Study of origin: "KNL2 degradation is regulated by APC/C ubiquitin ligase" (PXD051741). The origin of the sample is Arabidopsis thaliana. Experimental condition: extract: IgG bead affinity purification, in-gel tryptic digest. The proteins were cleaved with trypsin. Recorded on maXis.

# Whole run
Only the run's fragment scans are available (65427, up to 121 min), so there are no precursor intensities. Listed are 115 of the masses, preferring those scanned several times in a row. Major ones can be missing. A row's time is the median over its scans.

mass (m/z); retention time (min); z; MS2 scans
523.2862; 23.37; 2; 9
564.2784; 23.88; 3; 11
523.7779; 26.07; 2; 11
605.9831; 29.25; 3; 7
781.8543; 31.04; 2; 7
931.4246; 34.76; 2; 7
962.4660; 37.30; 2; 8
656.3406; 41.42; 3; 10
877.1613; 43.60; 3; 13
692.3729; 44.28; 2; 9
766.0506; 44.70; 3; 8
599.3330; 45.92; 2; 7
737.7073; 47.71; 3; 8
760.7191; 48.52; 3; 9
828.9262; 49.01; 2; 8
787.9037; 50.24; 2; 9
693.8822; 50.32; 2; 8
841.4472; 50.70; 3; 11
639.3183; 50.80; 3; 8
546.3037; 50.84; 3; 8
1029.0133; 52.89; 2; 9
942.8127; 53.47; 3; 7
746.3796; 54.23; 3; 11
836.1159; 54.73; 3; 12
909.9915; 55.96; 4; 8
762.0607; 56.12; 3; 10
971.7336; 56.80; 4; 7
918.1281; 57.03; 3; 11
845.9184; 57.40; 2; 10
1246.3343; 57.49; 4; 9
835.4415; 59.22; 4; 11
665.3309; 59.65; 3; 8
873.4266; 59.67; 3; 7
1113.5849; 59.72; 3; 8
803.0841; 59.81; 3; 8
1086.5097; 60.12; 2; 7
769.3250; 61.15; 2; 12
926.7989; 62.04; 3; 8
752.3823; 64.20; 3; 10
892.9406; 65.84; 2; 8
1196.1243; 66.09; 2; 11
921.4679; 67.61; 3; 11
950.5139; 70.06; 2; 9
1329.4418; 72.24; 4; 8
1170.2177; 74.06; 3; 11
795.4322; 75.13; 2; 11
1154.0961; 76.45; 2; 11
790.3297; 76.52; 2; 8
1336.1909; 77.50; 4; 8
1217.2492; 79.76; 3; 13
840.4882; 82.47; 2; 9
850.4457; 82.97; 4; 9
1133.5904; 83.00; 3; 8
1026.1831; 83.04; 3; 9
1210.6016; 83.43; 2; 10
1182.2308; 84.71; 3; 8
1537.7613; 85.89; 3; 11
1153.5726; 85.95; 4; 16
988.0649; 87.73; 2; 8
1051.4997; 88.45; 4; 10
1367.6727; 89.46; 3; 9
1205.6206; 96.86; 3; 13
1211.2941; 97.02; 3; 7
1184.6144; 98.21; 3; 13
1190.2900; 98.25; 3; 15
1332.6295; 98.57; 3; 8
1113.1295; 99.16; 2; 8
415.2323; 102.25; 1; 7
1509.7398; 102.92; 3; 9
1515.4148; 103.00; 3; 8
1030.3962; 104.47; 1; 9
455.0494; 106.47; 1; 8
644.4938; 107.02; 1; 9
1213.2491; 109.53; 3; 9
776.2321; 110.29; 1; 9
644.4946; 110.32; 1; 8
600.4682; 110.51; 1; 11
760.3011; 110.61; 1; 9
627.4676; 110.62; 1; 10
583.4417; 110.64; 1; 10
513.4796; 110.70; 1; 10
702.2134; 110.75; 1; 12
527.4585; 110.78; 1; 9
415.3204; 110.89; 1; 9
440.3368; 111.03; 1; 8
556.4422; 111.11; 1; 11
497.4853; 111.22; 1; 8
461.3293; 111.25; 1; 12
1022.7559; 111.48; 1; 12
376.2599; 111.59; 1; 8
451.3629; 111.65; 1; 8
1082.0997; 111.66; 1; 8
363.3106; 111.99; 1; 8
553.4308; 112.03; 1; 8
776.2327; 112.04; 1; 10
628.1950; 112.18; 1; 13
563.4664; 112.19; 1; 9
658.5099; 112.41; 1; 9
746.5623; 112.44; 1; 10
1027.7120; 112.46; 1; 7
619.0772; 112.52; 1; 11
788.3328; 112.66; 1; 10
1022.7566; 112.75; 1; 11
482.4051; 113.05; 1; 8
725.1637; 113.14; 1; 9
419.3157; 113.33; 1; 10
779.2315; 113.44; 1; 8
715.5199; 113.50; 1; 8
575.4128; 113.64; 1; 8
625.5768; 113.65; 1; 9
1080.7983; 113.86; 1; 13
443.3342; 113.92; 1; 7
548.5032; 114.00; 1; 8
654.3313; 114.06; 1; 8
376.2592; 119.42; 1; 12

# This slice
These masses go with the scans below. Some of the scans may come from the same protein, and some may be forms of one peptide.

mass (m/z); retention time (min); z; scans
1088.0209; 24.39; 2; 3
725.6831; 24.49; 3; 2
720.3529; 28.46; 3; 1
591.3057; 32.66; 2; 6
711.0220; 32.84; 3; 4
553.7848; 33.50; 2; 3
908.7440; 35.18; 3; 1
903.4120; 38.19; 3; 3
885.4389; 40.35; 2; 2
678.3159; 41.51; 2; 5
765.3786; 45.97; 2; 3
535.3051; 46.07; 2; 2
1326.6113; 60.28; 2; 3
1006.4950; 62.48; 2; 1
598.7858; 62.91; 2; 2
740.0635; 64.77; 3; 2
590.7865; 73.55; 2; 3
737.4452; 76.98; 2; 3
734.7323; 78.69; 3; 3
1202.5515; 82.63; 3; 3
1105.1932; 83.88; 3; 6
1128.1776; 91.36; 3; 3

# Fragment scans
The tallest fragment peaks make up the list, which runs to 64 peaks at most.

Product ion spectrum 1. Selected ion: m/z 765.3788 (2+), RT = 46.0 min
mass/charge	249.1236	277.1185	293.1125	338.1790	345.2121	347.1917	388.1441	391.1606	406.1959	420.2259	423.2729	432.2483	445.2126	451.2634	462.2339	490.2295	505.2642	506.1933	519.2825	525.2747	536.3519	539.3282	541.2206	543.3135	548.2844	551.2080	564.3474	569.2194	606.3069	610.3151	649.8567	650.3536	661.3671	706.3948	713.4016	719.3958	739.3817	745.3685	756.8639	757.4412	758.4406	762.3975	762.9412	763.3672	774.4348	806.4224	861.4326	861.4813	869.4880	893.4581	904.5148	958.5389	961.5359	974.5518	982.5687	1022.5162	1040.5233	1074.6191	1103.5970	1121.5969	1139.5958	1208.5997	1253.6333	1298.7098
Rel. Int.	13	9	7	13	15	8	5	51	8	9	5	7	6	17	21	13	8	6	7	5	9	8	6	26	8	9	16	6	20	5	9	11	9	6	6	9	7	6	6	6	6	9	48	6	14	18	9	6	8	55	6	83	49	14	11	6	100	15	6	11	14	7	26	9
Peak annotations:
345.2121 → y3 +PTK
432.2483 → y4 +S
519.2825 → y5 +S
606.3069 → y6 +S
719.3958 → y7 +I
806.4224 → y8 +S
893.4581 → y9 +S
1040.5233 → y10 +F
1139.5958 → y11 +V
1253.6333 → y12 +N
277.1185 → b2 +FE
391.1606 → b3 +N
490.2295 → b4 +V
1022.5162 → y10-18
1121.5969 → y11-18
249.1236 → a2
462.2339 → a4
756.8639 → prec-17(2+)
Ranked matches: {"FENVFSSISSSPTK": "secure, 99%"}
Protein: Auxilin-related protein 1 (AUXI1, Q9SU08) (or a close relative)

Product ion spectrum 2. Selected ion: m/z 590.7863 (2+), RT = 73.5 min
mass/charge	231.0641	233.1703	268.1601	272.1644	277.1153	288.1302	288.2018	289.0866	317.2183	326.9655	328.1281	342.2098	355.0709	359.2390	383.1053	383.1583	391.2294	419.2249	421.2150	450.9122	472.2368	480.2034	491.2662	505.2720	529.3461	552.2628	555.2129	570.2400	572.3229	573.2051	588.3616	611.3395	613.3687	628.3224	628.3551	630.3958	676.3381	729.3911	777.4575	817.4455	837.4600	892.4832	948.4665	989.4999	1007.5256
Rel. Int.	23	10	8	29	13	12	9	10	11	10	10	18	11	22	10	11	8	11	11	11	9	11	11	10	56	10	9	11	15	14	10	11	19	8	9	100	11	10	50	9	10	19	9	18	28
Peak annotations:
359.2390 → y3 +LAR
529.3461 → y5 +GL
630.3958 → y6 +T
777.4575 → y7 +F
892.4832 → y8 +D
1007.5256 → y9 +D
289.0866 → b2 +[+42.0106]-MD
342.2098 → y3-17
613.3687 → y6-17
989.4999 → y9-18
Ranked matches: {"[+42.0106]-MDDFTGLLAR": "secure, 99%"}
Protein: Auxilin-related protein 1 (AUXI1, Q9SU08) (or a close relative)

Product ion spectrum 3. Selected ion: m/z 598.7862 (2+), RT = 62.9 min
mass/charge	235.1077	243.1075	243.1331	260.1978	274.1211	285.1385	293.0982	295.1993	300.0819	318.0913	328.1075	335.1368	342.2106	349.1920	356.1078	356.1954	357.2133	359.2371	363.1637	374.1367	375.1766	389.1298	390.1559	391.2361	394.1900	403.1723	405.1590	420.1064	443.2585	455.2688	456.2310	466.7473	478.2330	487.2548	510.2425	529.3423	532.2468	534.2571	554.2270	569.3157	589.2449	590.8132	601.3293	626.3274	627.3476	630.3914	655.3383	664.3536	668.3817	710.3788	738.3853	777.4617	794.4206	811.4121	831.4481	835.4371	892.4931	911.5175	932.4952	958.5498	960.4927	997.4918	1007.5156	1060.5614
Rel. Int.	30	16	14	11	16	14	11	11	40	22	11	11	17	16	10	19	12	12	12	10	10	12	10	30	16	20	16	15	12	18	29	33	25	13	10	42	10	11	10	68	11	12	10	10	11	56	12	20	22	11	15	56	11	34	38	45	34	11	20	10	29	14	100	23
Against scan 2, the neutral mass is about 16.00 Da heavier. The peaks in common include scan 2's y3, y5, y6, y7, y8 and y9.
Peak annotations:
359.2371 → y3 +LAR
529.3423 → y5 +GL
630.3914 → y6 +T
777.4617 → y7 +F
892.4931 → y8 +D
1007.5156 → y9 +D
420.1064 → b3 +[+42.0106]-M[+15.9949]DD
342.2106 → y3-17
356.1078 → b3-64
Ranked matches: {"[+42.0106]-M[+15.9949]DDFTGLLAR": "secure, 99%"}
Protein: Auxilin-related protein 1 (AUXI1, Q9SU08) (or a close relative)

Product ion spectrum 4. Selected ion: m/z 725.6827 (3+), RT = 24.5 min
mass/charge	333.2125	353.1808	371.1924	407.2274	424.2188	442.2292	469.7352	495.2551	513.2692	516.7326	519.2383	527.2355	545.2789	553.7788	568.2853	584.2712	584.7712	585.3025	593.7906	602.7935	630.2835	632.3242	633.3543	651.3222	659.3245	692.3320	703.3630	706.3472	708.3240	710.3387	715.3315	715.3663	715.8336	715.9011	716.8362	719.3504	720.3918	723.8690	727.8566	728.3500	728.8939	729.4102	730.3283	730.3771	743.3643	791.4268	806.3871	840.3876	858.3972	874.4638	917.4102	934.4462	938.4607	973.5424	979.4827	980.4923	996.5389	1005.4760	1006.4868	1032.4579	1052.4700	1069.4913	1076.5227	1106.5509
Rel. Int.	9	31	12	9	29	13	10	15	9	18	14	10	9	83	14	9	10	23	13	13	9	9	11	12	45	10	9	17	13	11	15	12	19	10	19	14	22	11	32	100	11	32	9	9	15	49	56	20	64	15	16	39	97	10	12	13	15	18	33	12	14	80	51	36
Peak annotations:
333.2125 → y3 +SVK
633.3543 → y6 +QTA
720.3918 → y7 +S
791.4268 → y8 +A
938.4607 → y9 +M[+15.9949]
469.7352 → y9(2+)
1106.5509 → y11 +PA
553.7788 → y11(2+)
659.3245 → y13(2+) +PN
716.8362 → y14(2+) +D
585.3025 → b6
743.3643 → b8 +SA
858.3972 → b9 +D
1069.4913 → b11 +PN
703.3630 → y7-17
874.4638 → y9-64
708.3240 → y14-17(2+)
353.1808 → b4-17
840.3876 → b9-18
1052.4700 → b11-17
Ranked matches: {"IAQGSQSADPNPAM[+15.9949]ASQTASVK": "probable, 90%"}
Protein: Brefeldin A-inhibited guanine nucleotide-exchange protein 5 (BIG5, F4IXW2)

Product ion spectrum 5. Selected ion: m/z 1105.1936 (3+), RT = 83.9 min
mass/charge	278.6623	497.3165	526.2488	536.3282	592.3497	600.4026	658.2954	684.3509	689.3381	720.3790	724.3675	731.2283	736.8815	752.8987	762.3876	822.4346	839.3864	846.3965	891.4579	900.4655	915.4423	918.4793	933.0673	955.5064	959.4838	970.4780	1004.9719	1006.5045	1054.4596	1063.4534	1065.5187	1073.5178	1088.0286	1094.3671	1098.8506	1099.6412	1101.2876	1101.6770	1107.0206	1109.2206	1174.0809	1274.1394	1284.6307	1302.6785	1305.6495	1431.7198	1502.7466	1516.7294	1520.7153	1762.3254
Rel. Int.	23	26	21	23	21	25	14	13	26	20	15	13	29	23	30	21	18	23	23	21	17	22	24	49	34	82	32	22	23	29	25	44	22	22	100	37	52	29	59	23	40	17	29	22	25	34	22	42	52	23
Peak annotations:
600.4026 → y5
1099.6412 → y10
1502.7466 → y14
1004.9719 → y18(2+)
846.3965 → b8
959.4838 → b9 +L
1073.5178 → b10 +N
1098.8506 → prec-17(3+)
Ranked matches: {"NSAPFTDILNMVC[+57.0215]SC[+57.0215]VDNSSPDSTVLQVLK isolated at M+2": "uncertain, 60%"}
Protein: Brefeldin A-inhibited guanine nucleotide-exchange protein 5 (BIG5, F4IXW2), if the peptide is right

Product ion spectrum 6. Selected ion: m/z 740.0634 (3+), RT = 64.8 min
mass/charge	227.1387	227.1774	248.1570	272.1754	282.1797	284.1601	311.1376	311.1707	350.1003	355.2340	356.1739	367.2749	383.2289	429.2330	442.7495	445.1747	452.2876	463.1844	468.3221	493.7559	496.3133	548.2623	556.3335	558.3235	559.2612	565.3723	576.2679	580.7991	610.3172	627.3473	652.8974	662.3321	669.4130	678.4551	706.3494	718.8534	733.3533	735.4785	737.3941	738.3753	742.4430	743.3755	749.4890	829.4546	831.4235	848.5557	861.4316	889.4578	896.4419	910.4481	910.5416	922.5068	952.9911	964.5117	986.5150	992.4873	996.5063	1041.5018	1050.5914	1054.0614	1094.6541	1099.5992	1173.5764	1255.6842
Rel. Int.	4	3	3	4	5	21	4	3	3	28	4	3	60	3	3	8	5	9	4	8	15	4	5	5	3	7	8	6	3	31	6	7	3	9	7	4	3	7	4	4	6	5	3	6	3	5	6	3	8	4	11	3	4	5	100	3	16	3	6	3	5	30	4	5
Peak annotations:
248.1570 → y2 +TK
706.3494 → y6
718.8534 → y13(2+)
896.4419 → y16(2+) +ELL
952.9911 → y17(2+) +L
996.5063 → y18(2+) +S
227.1774 → b2 +IL
556.3335 → b5 +SLE
669.4130 → b6 +L
964.5117 → y18-64(2+)
Ranked matches: {"ILSLELLQGM[+15.9949]LEGVSHSFTK": "probable, 90%"}
Protein: Brefeldin A-inhibited guanine nucleotide-exchange protein 5 (BIG5, F4IXW2)

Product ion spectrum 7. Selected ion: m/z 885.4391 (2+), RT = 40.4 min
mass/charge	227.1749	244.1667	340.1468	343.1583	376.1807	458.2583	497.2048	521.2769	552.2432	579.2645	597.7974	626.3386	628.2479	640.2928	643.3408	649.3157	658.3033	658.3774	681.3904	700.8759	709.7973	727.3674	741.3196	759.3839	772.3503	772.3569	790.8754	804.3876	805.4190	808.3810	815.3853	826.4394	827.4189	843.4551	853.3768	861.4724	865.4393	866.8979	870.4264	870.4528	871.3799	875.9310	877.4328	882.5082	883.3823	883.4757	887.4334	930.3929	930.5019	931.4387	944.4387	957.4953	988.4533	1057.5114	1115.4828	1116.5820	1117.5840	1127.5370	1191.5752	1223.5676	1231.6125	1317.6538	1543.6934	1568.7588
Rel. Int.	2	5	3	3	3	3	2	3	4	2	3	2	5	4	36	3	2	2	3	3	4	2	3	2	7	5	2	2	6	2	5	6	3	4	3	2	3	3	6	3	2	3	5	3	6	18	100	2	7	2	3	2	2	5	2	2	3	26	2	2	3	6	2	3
Peak annotations:
376.1807 → y4
643.3408 → y7 +PGL
815.3853 → y9 +GD
944.4387 → y10 +E
1057.5114 → y11 +L
597.7974 → y12(2+) +H
1543.6934 → y15 +AYD
772.3569 → y15(2+)
227.1749 → b2 +LI
826.4394 → b7
1127.5370 → b10 +EGD
343.1583 → internal-GLDG
Ranked matches: {"LIAYDHLEGDPGLDGGK": "probable, 90%"}
Protein: Brefeldin A-inhibited guanine nucleotide-exchange protein 5 (BIG5, F4IXW2)

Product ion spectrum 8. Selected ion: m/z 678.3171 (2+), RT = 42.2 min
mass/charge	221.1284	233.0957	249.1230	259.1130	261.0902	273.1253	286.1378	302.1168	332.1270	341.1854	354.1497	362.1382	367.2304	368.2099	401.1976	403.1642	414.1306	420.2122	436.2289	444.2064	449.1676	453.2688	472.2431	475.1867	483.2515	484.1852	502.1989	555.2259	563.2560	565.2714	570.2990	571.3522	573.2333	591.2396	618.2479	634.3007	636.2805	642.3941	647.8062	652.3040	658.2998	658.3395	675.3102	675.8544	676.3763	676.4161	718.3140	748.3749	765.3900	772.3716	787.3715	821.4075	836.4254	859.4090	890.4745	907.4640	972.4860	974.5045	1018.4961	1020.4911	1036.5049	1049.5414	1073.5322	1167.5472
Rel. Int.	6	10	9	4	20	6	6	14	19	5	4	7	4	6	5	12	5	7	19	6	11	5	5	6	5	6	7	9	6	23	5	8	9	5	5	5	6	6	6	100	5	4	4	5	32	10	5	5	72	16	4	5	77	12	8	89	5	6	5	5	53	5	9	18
Peak annotations:
436.2289 → y3 +FNR
565.2714 → y4 +E
652.3040 → y5 +S
765.3900 → y6 +I
836.4254 → y7 +A
907.4640 → y8 +A
1036.5049 → y9 +E
1167.5472 → y10 +M
449.1676 → b4
591.2396 → b6 +AA
634.3007 → y5-18
1018.4961 → y9-18
302.1168 → b3-18
502.1989 → b5-18
573.2333 → b6-18
233.0957 → internal-TM
261.0902 → internal-ME
332.1270 → internal-MEA
362.1382 → internal-TME
403.1642 → internal-MEAA
Ranked matches: {"STMEAAISEFNR": "secure, 99%"}
Protein: Brefeldin A-inhibited guanine nucleotide-exchange protein 5 (BIG5, F4IXW2)
Likely also present: GLLTLSPFHSER (2+, m/z 678.87): y6 772.3716, y7 859.4090, y8 972.4860, y9 1073.5322

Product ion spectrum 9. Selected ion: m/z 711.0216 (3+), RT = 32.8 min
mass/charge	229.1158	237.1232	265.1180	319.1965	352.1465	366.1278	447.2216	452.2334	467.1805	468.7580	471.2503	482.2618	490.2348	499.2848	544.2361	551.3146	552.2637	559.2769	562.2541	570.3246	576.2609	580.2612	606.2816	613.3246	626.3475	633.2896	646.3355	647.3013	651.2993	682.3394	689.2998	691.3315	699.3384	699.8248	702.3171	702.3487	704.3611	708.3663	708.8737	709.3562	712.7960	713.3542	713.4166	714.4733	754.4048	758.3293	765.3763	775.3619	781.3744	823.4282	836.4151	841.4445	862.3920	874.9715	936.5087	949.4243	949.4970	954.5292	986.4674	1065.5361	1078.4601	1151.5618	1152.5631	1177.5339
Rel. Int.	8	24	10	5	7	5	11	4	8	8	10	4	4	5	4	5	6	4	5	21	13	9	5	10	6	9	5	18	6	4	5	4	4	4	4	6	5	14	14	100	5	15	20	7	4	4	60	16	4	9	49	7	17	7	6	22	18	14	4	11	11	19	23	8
Peak annotations:
447.2216 → y5
576.2609 → y6 +E
647.3013 → y7 +A
775.3619 → y8 +Q
862.3920 → y9 +S
949.4243 → y10 +S
1078.4601 → y11 +E
1177.5339 → y12 +V
781.3744 → y16(2+)
499.2848 → b5
570.3246 → b6 +A
754.4048 → b8 +PS
841.4445 → b9 +S
954.5292 → b10 +I
758.3293 → y8-17
580.2612 → y12-18(2+)
482.2618 → b5-17
823.4282 → b9-18
936.5087 → b10-18
613.3246 → internal-PSSIVE
Ranked matches: {"VVTQAAPSSIVESSQAEGGGEK": "secure, 99%"}
Protein: Brefeldin A-inhibited guanine nucleotide-exchange protein 5 (BIG5, F4IXW2)

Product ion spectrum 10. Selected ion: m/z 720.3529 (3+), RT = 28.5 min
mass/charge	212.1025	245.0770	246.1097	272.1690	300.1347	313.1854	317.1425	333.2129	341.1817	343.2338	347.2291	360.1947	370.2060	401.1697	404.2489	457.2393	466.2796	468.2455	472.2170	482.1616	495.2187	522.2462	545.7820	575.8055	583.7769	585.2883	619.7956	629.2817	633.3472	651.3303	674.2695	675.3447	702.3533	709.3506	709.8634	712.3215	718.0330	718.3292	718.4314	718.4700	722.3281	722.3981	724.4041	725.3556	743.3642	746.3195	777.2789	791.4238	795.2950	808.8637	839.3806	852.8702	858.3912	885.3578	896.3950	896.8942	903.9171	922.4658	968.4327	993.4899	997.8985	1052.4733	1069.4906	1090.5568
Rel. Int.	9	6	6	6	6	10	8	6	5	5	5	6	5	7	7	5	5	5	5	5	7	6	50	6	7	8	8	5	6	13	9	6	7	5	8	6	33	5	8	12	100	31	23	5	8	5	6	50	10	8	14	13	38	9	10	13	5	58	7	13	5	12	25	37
Relative to scan 4, this peptide measures about 15.99 Da lighter. The peaks in common include that scan's b6, b8, b9, b11, y3, y6 and y8. Moved by the same mass, divided by the ion's charge: scan 4's y9 to 922.4658, y11 to 1090.5568, y11(2+) to 545.7820, y13(2+) to 651.3303.
Peak annotations:
333.2129 → y3 +SVK
404.2489 → y4 +A
633.3472 → y6 +QT
791.4238 → y8 +AS
922.4658 → y9 +M
993.4899 → y10 +A
1090.5568 → y11 +P
545.7820 → y11(2+)
651.3303 → y13(2+) +PN
313.1854 → b3 +IAQ
370.2060 → b4 +G
457.2393 → b5 +S
585.2883 → b6 +Q
743.3642 → b8 +SA
858.3912 → b9 +D
1069.4906 → b11 +PN
725.3556 → b8-18
1052.4733 → b11-17
212.1025 → internal-PN
300.1347 → internal-PAM
317.1425 → internal-SQT
Ranked matches: {"IAQGSQSADPNPAMASQTASVK": "secure, 99%"}
Protein: Brefeldin A-inhibited guanine nucleotide-exchange protein 5 (BIG5, F4IXW2)

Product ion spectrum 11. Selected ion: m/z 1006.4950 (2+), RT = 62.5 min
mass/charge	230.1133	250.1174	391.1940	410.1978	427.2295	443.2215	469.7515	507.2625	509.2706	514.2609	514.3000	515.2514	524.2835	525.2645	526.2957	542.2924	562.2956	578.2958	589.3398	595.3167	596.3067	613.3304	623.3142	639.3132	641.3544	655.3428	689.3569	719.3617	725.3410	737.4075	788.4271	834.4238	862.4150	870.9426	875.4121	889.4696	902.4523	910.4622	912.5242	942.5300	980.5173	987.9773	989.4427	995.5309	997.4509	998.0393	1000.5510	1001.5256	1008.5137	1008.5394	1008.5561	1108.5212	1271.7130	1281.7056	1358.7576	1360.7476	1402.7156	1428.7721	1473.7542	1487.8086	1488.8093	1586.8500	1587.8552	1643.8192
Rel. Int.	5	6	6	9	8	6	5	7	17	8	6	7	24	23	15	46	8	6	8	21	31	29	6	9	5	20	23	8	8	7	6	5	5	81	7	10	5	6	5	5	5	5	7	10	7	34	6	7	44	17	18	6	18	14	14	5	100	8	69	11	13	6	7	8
Peak annotations: no ion series assigned
Ranked matches: no confident match
Several fragments fit a peptide of similar m/z: QANLVESPAQLLLETASTK (2+, m/z 1007.05): b4 427.2295, b5 526.2957, b6 655.3428, b9 910.4622, y12 1271.7130, y13 1358.7576

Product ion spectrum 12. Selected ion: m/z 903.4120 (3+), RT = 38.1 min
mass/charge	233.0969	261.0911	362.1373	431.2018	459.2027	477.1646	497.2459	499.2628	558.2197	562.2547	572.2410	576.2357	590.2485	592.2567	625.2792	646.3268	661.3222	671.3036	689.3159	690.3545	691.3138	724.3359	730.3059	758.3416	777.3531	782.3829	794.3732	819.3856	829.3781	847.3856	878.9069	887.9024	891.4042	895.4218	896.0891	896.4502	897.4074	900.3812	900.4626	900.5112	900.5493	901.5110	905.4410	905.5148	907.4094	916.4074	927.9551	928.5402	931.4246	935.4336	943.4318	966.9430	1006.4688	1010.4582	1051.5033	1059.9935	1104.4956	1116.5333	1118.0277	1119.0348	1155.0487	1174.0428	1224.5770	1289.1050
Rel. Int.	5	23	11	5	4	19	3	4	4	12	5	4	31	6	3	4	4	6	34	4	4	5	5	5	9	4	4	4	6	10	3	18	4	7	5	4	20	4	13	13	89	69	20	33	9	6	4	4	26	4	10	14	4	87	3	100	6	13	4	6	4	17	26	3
Peak annotations:
887.9024 → y17(2+)
931.4246 → y18(2+) +S
966.9430 → y19(2+) +A
1010.4582 → y20(2+) +S
1059.9935 → y21(2+) +V
1116.5333 → y22(2+) +I
1174.0428 → y23(2+) +D
1224.5770 → y24(2+) +T
1289.1050 → y25(2+) +E
261.0911 → b2 +ME
362.1373 → b3 +T
477.1646 → b4 +D
590.2485 → b5 +I
689.3159 → b6 +V
847.3856 → b8 +SA
916.4074 → b17(2+)
878.9069 → y17-18(2+)
572.2410 → b5-18
671.3036 → b6-18
758.3416 → b7-18
829.3781 → b8-18
1104.4956 → b11-18
233.0969 → a2
562.2547 → a5
661.3222 → a6
819.3856 → a8
897.4074 → prec-18(3+)
Ranked matches: {"METDIVSASSTVSQEEHVSGDTSSPK": "probable, 90%"}
Protein: Brefeldin A-inhibited guanine nucleotide-exchange protein 5 (BIG5, F4IXW2)

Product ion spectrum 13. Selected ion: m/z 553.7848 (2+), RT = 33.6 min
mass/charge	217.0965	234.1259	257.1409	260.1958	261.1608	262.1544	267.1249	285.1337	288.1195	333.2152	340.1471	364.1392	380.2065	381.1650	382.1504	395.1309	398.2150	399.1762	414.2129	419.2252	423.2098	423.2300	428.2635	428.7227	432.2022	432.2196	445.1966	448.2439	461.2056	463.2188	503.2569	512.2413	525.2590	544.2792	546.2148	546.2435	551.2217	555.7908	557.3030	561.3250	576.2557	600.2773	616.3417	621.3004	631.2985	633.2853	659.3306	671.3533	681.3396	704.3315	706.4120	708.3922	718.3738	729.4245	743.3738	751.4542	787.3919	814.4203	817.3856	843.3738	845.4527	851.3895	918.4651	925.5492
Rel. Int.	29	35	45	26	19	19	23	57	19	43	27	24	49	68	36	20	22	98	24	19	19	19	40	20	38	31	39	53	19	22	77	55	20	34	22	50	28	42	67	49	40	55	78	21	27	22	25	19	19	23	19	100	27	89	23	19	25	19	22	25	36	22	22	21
Peak annotations:
333.2152 → y3 +SVK
448.2439 → y4 +D
561.3250 → y5 +I
708.3922 → y6 +F
845.4527 → y7 +H
423.2300 → y7(2+)
399.1762 → b3 +NFH
546.2435 → b4 +F
659.3306 → b5 +I
381.1650 → b3-18
382.1504 → b3-17
843.3738 → b7-18
234.1259 → a2
432.2022 → internal-FHF
463.2188 → internal-FIDS
Ranked matches: {"NFHFIDSVK": "secure, 99%"}
Protein: Brefeldin A-inhibited guanine nucleotide-exchange protein 5 (BIG5, F4IXW2)

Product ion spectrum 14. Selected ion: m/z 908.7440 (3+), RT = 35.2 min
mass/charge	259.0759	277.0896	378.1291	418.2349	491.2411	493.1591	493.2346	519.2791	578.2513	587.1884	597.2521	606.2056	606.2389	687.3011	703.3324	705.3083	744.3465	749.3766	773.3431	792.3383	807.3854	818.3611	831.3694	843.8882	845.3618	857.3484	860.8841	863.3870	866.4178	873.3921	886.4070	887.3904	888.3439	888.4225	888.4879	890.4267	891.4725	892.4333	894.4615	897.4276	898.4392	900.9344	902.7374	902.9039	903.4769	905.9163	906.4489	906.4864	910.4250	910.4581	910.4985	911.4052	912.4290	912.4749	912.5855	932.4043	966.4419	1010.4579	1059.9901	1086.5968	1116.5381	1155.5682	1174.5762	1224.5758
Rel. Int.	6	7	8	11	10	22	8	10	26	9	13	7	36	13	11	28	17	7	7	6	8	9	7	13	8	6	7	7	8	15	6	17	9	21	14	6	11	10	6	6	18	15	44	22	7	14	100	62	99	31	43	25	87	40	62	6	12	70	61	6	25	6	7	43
Relative to scan 12, the neutral mass is about 16.00 Da heavier. Shared peaks include that scan's y20(2+), y21(2+), y22(2+) and y24(2+). Shifted by that mass: that scan's b2 to 277.0896, b3 to 378.1291, b4 to 493.1591, b5 to 606.2389, b6 to 705.3083.
Peak annotations:
418.2349 → y4
519.2791 → y5 +T
744.3465 → y14(2+)
1010.4579 → y20(2+)
1059.9901 → y21(2+) +V
1116.5381 → y22(2+) +I
1224.5758 → y24(2+) +TD
277.0896 → b2 +M[+15.9949]E
378.1291 → b3 +T
493.1591 → b4 +D
606.2389 → b5 +I
705.3083 → b6 +V
792.3383 → b7 +S
863.3870 → b8 +A
259.0759 → b2-18
687.3011 → b6-18
845.3618 → b8-18
932.4043 → b9-18
578.2513 → a5
902.7374 → prec-18(3+)
Ranked matches: {"M[+15.9949]ETDIVSASSTVSQEEHVSGDTSSPK": "probable, 90%"}
Protein: Brefeldin A-inhibited guanine nucleotide-exchange protein 5 (BIG5, F4IXW2)

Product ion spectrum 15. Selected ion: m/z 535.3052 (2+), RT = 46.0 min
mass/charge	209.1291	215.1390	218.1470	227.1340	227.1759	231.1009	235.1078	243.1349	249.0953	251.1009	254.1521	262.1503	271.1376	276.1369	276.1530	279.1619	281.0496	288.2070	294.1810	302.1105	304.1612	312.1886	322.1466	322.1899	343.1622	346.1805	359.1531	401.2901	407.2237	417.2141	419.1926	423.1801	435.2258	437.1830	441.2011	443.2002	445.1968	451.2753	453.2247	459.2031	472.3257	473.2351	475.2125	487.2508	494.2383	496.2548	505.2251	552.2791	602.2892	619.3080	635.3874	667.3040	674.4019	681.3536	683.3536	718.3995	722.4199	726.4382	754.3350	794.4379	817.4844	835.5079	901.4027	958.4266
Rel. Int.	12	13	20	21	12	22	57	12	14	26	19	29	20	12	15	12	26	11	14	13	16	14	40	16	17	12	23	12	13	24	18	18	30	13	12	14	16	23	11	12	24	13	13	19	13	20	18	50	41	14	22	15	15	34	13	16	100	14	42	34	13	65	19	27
Peak annotations:
288.2070 → y2 +LR
401.2901 → y3 +L
472.3257 → y4 +A
635.3874 → y5 +Y
722.4199 → y6 +S
835.5079 → y7 +L
235.1078 → b2 +AY
435.2258 → b4 +LS
817.4844 → y7-18
417.2141 → b4-18
Ranked matches: {"AYLSYALLR": "secure, 99%"}
Protein: Brefeldin A-inhibited guanine nucleotide-exchange protein 5 (BIG5, F4IXW2)

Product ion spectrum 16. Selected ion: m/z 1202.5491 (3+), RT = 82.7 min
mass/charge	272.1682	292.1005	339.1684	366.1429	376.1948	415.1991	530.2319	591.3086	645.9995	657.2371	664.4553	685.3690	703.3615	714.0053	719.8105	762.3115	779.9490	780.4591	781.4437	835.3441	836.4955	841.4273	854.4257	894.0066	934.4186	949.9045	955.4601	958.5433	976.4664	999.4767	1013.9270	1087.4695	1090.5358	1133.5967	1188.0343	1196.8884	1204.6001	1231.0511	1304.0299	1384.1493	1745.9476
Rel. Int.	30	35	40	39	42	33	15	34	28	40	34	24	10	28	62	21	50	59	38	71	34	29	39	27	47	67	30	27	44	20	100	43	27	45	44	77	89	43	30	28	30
Peak annotations:
835.3441 → y7
934.4186 → y8 +V
719.8105 → y13(2+)
949.9045 → y18(2+)
1013.9270 → y20(2+) +GA
1087.4695 → y21(2+) +F
1231.0511 → y24(2+) +SSI
703.3615 → b7
415.1991 → y3-18
1196.8884 → prec-17(3+)
Ranked matches: {"TSSVTNIVDDLSSIFGASASQSGGFQDVDGETEER": "uncertain, 60%"}
Protein: Auxilin-related protein 1 (AUXI1, Q9SU08), if the peptide is right

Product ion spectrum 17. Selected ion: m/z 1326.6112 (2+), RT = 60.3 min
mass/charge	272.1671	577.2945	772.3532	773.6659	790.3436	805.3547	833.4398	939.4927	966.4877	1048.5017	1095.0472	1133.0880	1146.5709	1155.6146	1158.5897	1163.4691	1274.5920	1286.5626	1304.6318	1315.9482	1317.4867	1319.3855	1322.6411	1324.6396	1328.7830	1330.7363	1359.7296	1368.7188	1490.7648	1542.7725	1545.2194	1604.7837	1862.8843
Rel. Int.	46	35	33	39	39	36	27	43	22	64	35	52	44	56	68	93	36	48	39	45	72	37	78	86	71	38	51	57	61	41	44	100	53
Peak annotations:
272.1671 → y2 +PR
805.3547 → y7
1146.5709 → y10 +VLE
1604.7837 → y14
1862.8843 → y16 +EE
790.3436 → b8
1163.4691 → b11 +EED
772.3532 → b8-18
Ranked matches: {"TAETSSNVEEDPFVVLEESESTPR": "probable, 90%"}
Protein: Auxilin-related protein 1 (AUXI1, Q9SU08)

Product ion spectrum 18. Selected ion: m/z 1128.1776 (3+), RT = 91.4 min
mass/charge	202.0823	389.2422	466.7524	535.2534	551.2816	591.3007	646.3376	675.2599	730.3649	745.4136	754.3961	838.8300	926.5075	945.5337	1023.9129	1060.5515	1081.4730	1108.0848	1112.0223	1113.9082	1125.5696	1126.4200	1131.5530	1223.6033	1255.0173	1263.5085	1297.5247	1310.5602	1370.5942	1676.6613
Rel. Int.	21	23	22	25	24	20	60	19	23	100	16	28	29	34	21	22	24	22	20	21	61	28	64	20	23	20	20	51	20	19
Peak annotations:
389.2422 → y3 +EIK
646.3376 → y5 +QE
745.4136 → y6 +V
945.5337 → y8 +SI
1060.5515 → y9 +D
1223.6033 → y10 +Y
Ranked matches: {"M[+15.9949]NATNDPEDC[+57.0215]APTELLEEIYDSIVQEEIK": "uncertain, 60%"}
Protein: Brefeldin A-inhibited guanine nucleotide-exchange protein 5 (BIG5, F4IXW2), if the peptide is right

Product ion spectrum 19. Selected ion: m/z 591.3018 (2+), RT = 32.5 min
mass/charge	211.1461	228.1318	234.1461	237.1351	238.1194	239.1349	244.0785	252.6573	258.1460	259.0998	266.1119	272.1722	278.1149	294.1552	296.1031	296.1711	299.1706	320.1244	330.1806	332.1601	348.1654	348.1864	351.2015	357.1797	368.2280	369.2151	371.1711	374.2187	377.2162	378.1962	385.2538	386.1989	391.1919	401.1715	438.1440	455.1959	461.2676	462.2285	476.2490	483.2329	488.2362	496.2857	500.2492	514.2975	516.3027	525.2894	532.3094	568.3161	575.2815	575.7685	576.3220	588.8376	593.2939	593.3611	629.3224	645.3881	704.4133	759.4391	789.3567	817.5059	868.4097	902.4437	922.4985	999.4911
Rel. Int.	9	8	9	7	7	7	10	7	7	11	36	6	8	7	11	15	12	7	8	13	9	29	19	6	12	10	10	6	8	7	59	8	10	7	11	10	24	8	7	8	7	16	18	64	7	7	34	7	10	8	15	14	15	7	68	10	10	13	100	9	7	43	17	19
Peak annotations:
234.1461 → y2 +SK
348.1864 → y3 +N
461.2676 → y4 +L
532.3094 → y5 +A
645.3881 → y6 +I
759.4391 → y7 +N
922.4985 → y8 +Y
330.1806 → y3-18
514.2975 → y5-18
258.1460 → y5-17(2+)
299.1706 → internal-NIA
438.1440 → internal-C[+57.0215]YN
Ranked matches: {"VC[+57.0215]YNIALNSK": "secure, 99%"}
Protein: Brefeldin A-inhibited guanine nucleotide-exchange protein 5 (BIG5, F4IXW2)

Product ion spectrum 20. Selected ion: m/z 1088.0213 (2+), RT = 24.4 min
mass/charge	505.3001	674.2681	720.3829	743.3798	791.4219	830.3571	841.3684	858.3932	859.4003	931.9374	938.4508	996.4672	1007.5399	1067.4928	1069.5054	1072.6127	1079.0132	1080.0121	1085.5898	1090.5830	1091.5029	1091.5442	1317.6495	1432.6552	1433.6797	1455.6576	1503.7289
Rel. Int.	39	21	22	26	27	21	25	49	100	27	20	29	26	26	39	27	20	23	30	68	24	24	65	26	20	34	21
The same neutral mass as scan 4, in a different charge state and at about the same time. The peaks in common include that scan's b8, b9, b11, y7, y8 and y9.
Peak annotations:
505.3001 → y5
720.3829 → y7 +SQ
791.4219 → y8 +A
938.4508 → y9 +M[+15.9949]
1317.6495 → y13
1432.6552 → y14 +D
1503.7289 → y15 +A
931.9374 → y19(2+)
743.3798 → b8
858.3932 → b9 +D
1069.5054 → b11 +PN
1455.6576 → b15
841.3684 → b9-17
1079.0132 → prec-18(2+)
Ranked matches: {"IAQGSQSADPNPAM[+15.9949]ASQTASVK": "probable, 90%"}
Protein: Brefeldin A-inhibited guanine nucleotide-exchange protein 5 (BIG5, F4IXW2)

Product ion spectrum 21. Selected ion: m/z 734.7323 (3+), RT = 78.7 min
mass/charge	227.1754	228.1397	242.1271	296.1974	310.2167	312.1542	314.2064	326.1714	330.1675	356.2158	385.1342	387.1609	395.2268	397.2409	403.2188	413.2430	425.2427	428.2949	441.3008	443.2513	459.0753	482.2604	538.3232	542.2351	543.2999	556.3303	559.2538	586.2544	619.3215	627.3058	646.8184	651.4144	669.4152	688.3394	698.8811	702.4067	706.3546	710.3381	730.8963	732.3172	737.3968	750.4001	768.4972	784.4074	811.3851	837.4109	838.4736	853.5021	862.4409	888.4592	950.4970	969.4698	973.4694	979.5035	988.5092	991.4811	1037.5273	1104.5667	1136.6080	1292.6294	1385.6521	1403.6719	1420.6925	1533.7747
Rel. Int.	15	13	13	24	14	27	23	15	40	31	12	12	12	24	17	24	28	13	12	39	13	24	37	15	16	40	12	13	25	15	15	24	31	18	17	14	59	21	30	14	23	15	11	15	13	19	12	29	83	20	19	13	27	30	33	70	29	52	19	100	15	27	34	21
Relative to scan 6, this peptide measures about 15.99 Da lighter. Shared peaks include scan 6's b2, b5, b6 and y6. Shifted by that mass, divided by the ion's charge: scan 6's y16(2+) to 888.4592, y18(2+) to 988.5092.
Peak annotations:
395.2268 → y3 +FTK
482.2604 → y4 +S
619.3215 → y5 +H
706.3546 → y6 +S
403.2188 → y7(2+) +V
862.4409 → y8 +G
991.4811 → y9 +E
1104.5667 → y10 +L
1292.6294 → y12 +GM
646.8184 → y12(2+)
1420.6925 → y13 +Q
1533.7747 → y14 +L
888.4592 → y16(2+) +EL
988.5092 → y18(2+) +SL
227.1754 → b2 +IL
314.2064 → b3 +S
556.3303 → b5 +LE
669.4152 → b6 +L
688.3394 → y6-18
973.4694 → y9-18
1403.6719 → y13-17
979.5035 → y18-18(2+)
296.1974 → b3-18
538.3232 → b5-18
651.4144 → b6-18
312.1542 → internal-SLE-18
330.1675 → internal-SLE
356.2158 → internal-LEL
443.2513 → internal-LSLE
Ranked matches: {"ILSLELLQGMLEGVSHSFTK": "secure, 99%"}
Protein: Brefeldin A-inhibited guanine nucleotide-exchange protein 5 (BIG5, F4IXW2)

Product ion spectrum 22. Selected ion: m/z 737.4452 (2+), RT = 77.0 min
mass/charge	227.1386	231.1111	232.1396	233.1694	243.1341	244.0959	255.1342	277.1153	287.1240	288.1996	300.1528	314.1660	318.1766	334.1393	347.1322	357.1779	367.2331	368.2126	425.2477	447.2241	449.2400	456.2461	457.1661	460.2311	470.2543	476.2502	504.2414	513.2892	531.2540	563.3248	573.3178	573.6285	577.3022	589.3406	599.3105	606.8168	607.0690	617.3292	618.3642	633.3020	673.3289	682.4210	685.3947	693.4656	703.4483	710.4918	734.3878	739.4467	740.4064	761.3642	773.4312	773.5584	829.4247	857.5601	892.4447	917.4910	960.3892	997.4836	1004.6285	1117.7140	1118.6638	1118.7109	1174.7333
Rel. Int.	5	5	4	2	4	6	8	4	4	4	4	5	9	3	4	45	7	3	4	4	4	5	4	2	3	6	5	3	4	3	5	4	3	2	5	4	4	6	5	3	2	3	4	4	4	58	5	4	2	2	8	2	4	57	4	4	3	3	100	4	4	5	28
Peak annotations:
288.1996 → y2 +LR
710.4918 → y6
857.5601 → y7 +F
1004.6285 → y8 +F
1117.7140 → y9 +I
1174.7333 → y10 +G
300.1528 → b3 +GEI
357.1779 → b4 +G
617.3292 → b6 +IF
693.4656 → y6-17
243.1341 → internal-EI
1118.7109 → y9 isotope
Ranked matches: {"GEIGIFFPIIVLR": "secure, 99%"}
Protein: Brefeldin A-inhibited guanine nucleotide-exchange protein 5 (BIG5, F4IXW2)

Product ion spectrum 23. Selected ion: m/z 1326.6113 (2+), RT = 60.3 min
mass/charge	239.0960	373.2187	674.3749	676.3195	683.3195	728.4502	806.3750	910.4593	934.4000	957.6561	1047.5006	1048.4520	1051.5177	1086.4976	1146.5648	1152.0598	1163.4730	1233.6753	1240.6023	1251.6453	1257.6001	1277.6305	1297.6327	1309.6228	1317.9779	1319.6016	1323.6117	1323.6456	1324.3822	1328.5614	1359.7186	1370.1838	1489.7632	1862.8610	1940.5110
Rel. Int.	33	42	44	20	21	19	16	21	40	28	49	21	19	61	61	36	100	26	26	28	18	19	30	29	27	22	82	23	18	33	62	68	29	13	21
Same precursor as scan 17 and at about the same time. The peaks in common include that scan's b11, y10 and y16.
Peak annotations:
373.2187 → y3 +TPR
676.3195 → y6 +SES
934.4000 → y8 +EE
1047.5006 → y9 +L
1146.5648 → y10 +V
1489.7632 → y13 +PFV
1862.8610 → y16 +EED
1048.4520 → b10
1163.4730 → b11 +D
Ranked matches: {"TAETSSNVEEDPFVVLEESESTPR": "probable, 90%"}
Protein: Auxilin-related protein 1 (AUXI1, Q9SU08)

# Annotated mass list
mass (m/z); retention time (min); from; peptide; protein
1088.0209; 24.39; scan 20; IAQGSQSADPNPAM[+15.9949]ASQTASVK; BIG5
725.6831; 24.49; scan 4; IAQGSQSADPNPAM[+15.9949]ASQTASVK; BIG5
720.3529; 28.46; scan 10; IAQGSQSADPNPAMASQTASVK; BIG5
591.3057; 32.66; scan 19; VC[+57.0215]YNIALNSK; BIG5
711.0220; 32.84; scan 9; VVTQAAPSSIVESSQAEGGGEK; BIG5
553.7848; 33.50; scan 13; NFHFIDSVK; BIG5
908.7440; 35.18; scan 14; M[+15.9949]ETDIVSASSTVSQEEHVSGDTSSPK; BIG5
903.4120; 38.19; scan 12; METDIVSASSTVSQEEHVSGDTSSPK; BIG5
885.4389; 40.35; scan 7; LIAYDHLEGDPGLDGGK; BIG5
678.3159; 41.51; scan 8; STMEAAISEFNR; BIG5
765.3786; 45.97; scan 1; FENVFSSISSSPTK; AUXI1 (or a close relative)
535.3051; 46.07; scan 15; AYLSYALLR; BIG5
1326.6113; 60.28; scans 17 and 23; TAETSSNVEEDPFVVLEESESTPR; AUXI1
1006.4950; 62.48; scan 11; unknown; -
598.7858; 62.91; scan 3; [+42.0106]-M[+15.9949]DDFTGLLAR; AUXI1 (or a close relative)
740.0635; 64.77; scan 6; ILSLELLQGM[+15.9949]LEGVSHSFTK; BIG5
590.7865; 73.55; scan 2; [+42.0106]-MDDFTGLLAR; AUXI1 (or a close relative)
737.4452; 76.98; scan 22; GEIGIFFPIIVLR; BIG5
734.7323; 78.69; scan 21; ILSLELLQGMLEGVSHSFTK; BIG5
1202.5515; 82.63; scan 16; TSSVTNIVDDLSSIFGASASQSGGFQDVDGETEER (uncertain); AUXI1, if the peptide is right
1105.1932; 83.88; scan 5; NSAPFTDILNMVC[+57.0215]SC[+57.0215]VDNSSPDSTVLQVLK isolated at M+2 (uncertain); BIG5, if the peptide is right
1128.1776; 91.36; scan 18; M[+15.9949]NATNDPEDC[+57.0215]APTELLEEIYDSIVQEEIK (uncertain); BIG5, if the peptide is right

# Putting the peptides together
- Scans 1, 2, 3, 17 and 23: 3 peptides of Auxilin-related protein 1 (AUXI1, Q9SU08). These scans cover residues 1-10, 145-158 and 225-248 of its 904 residues. 2 of the peptides could also come from a close relative. Scan 16 may belong here too.
- Scans 4, 6, 7, 8, 9, 10, 12, 13, 14, 15, 19, 20, 21 and 22: 10 peptides of Brefeldin A-inhibited guanine nucleotide-exchange protein 5 (BIG5, F4IXW2). These scans cover residues 39-60, 133-149, 203-212, 235-260, 363-400, 430-442, 498-519 and 581-592 of its 1739 residues. Scans 5 and 18 may belong here too.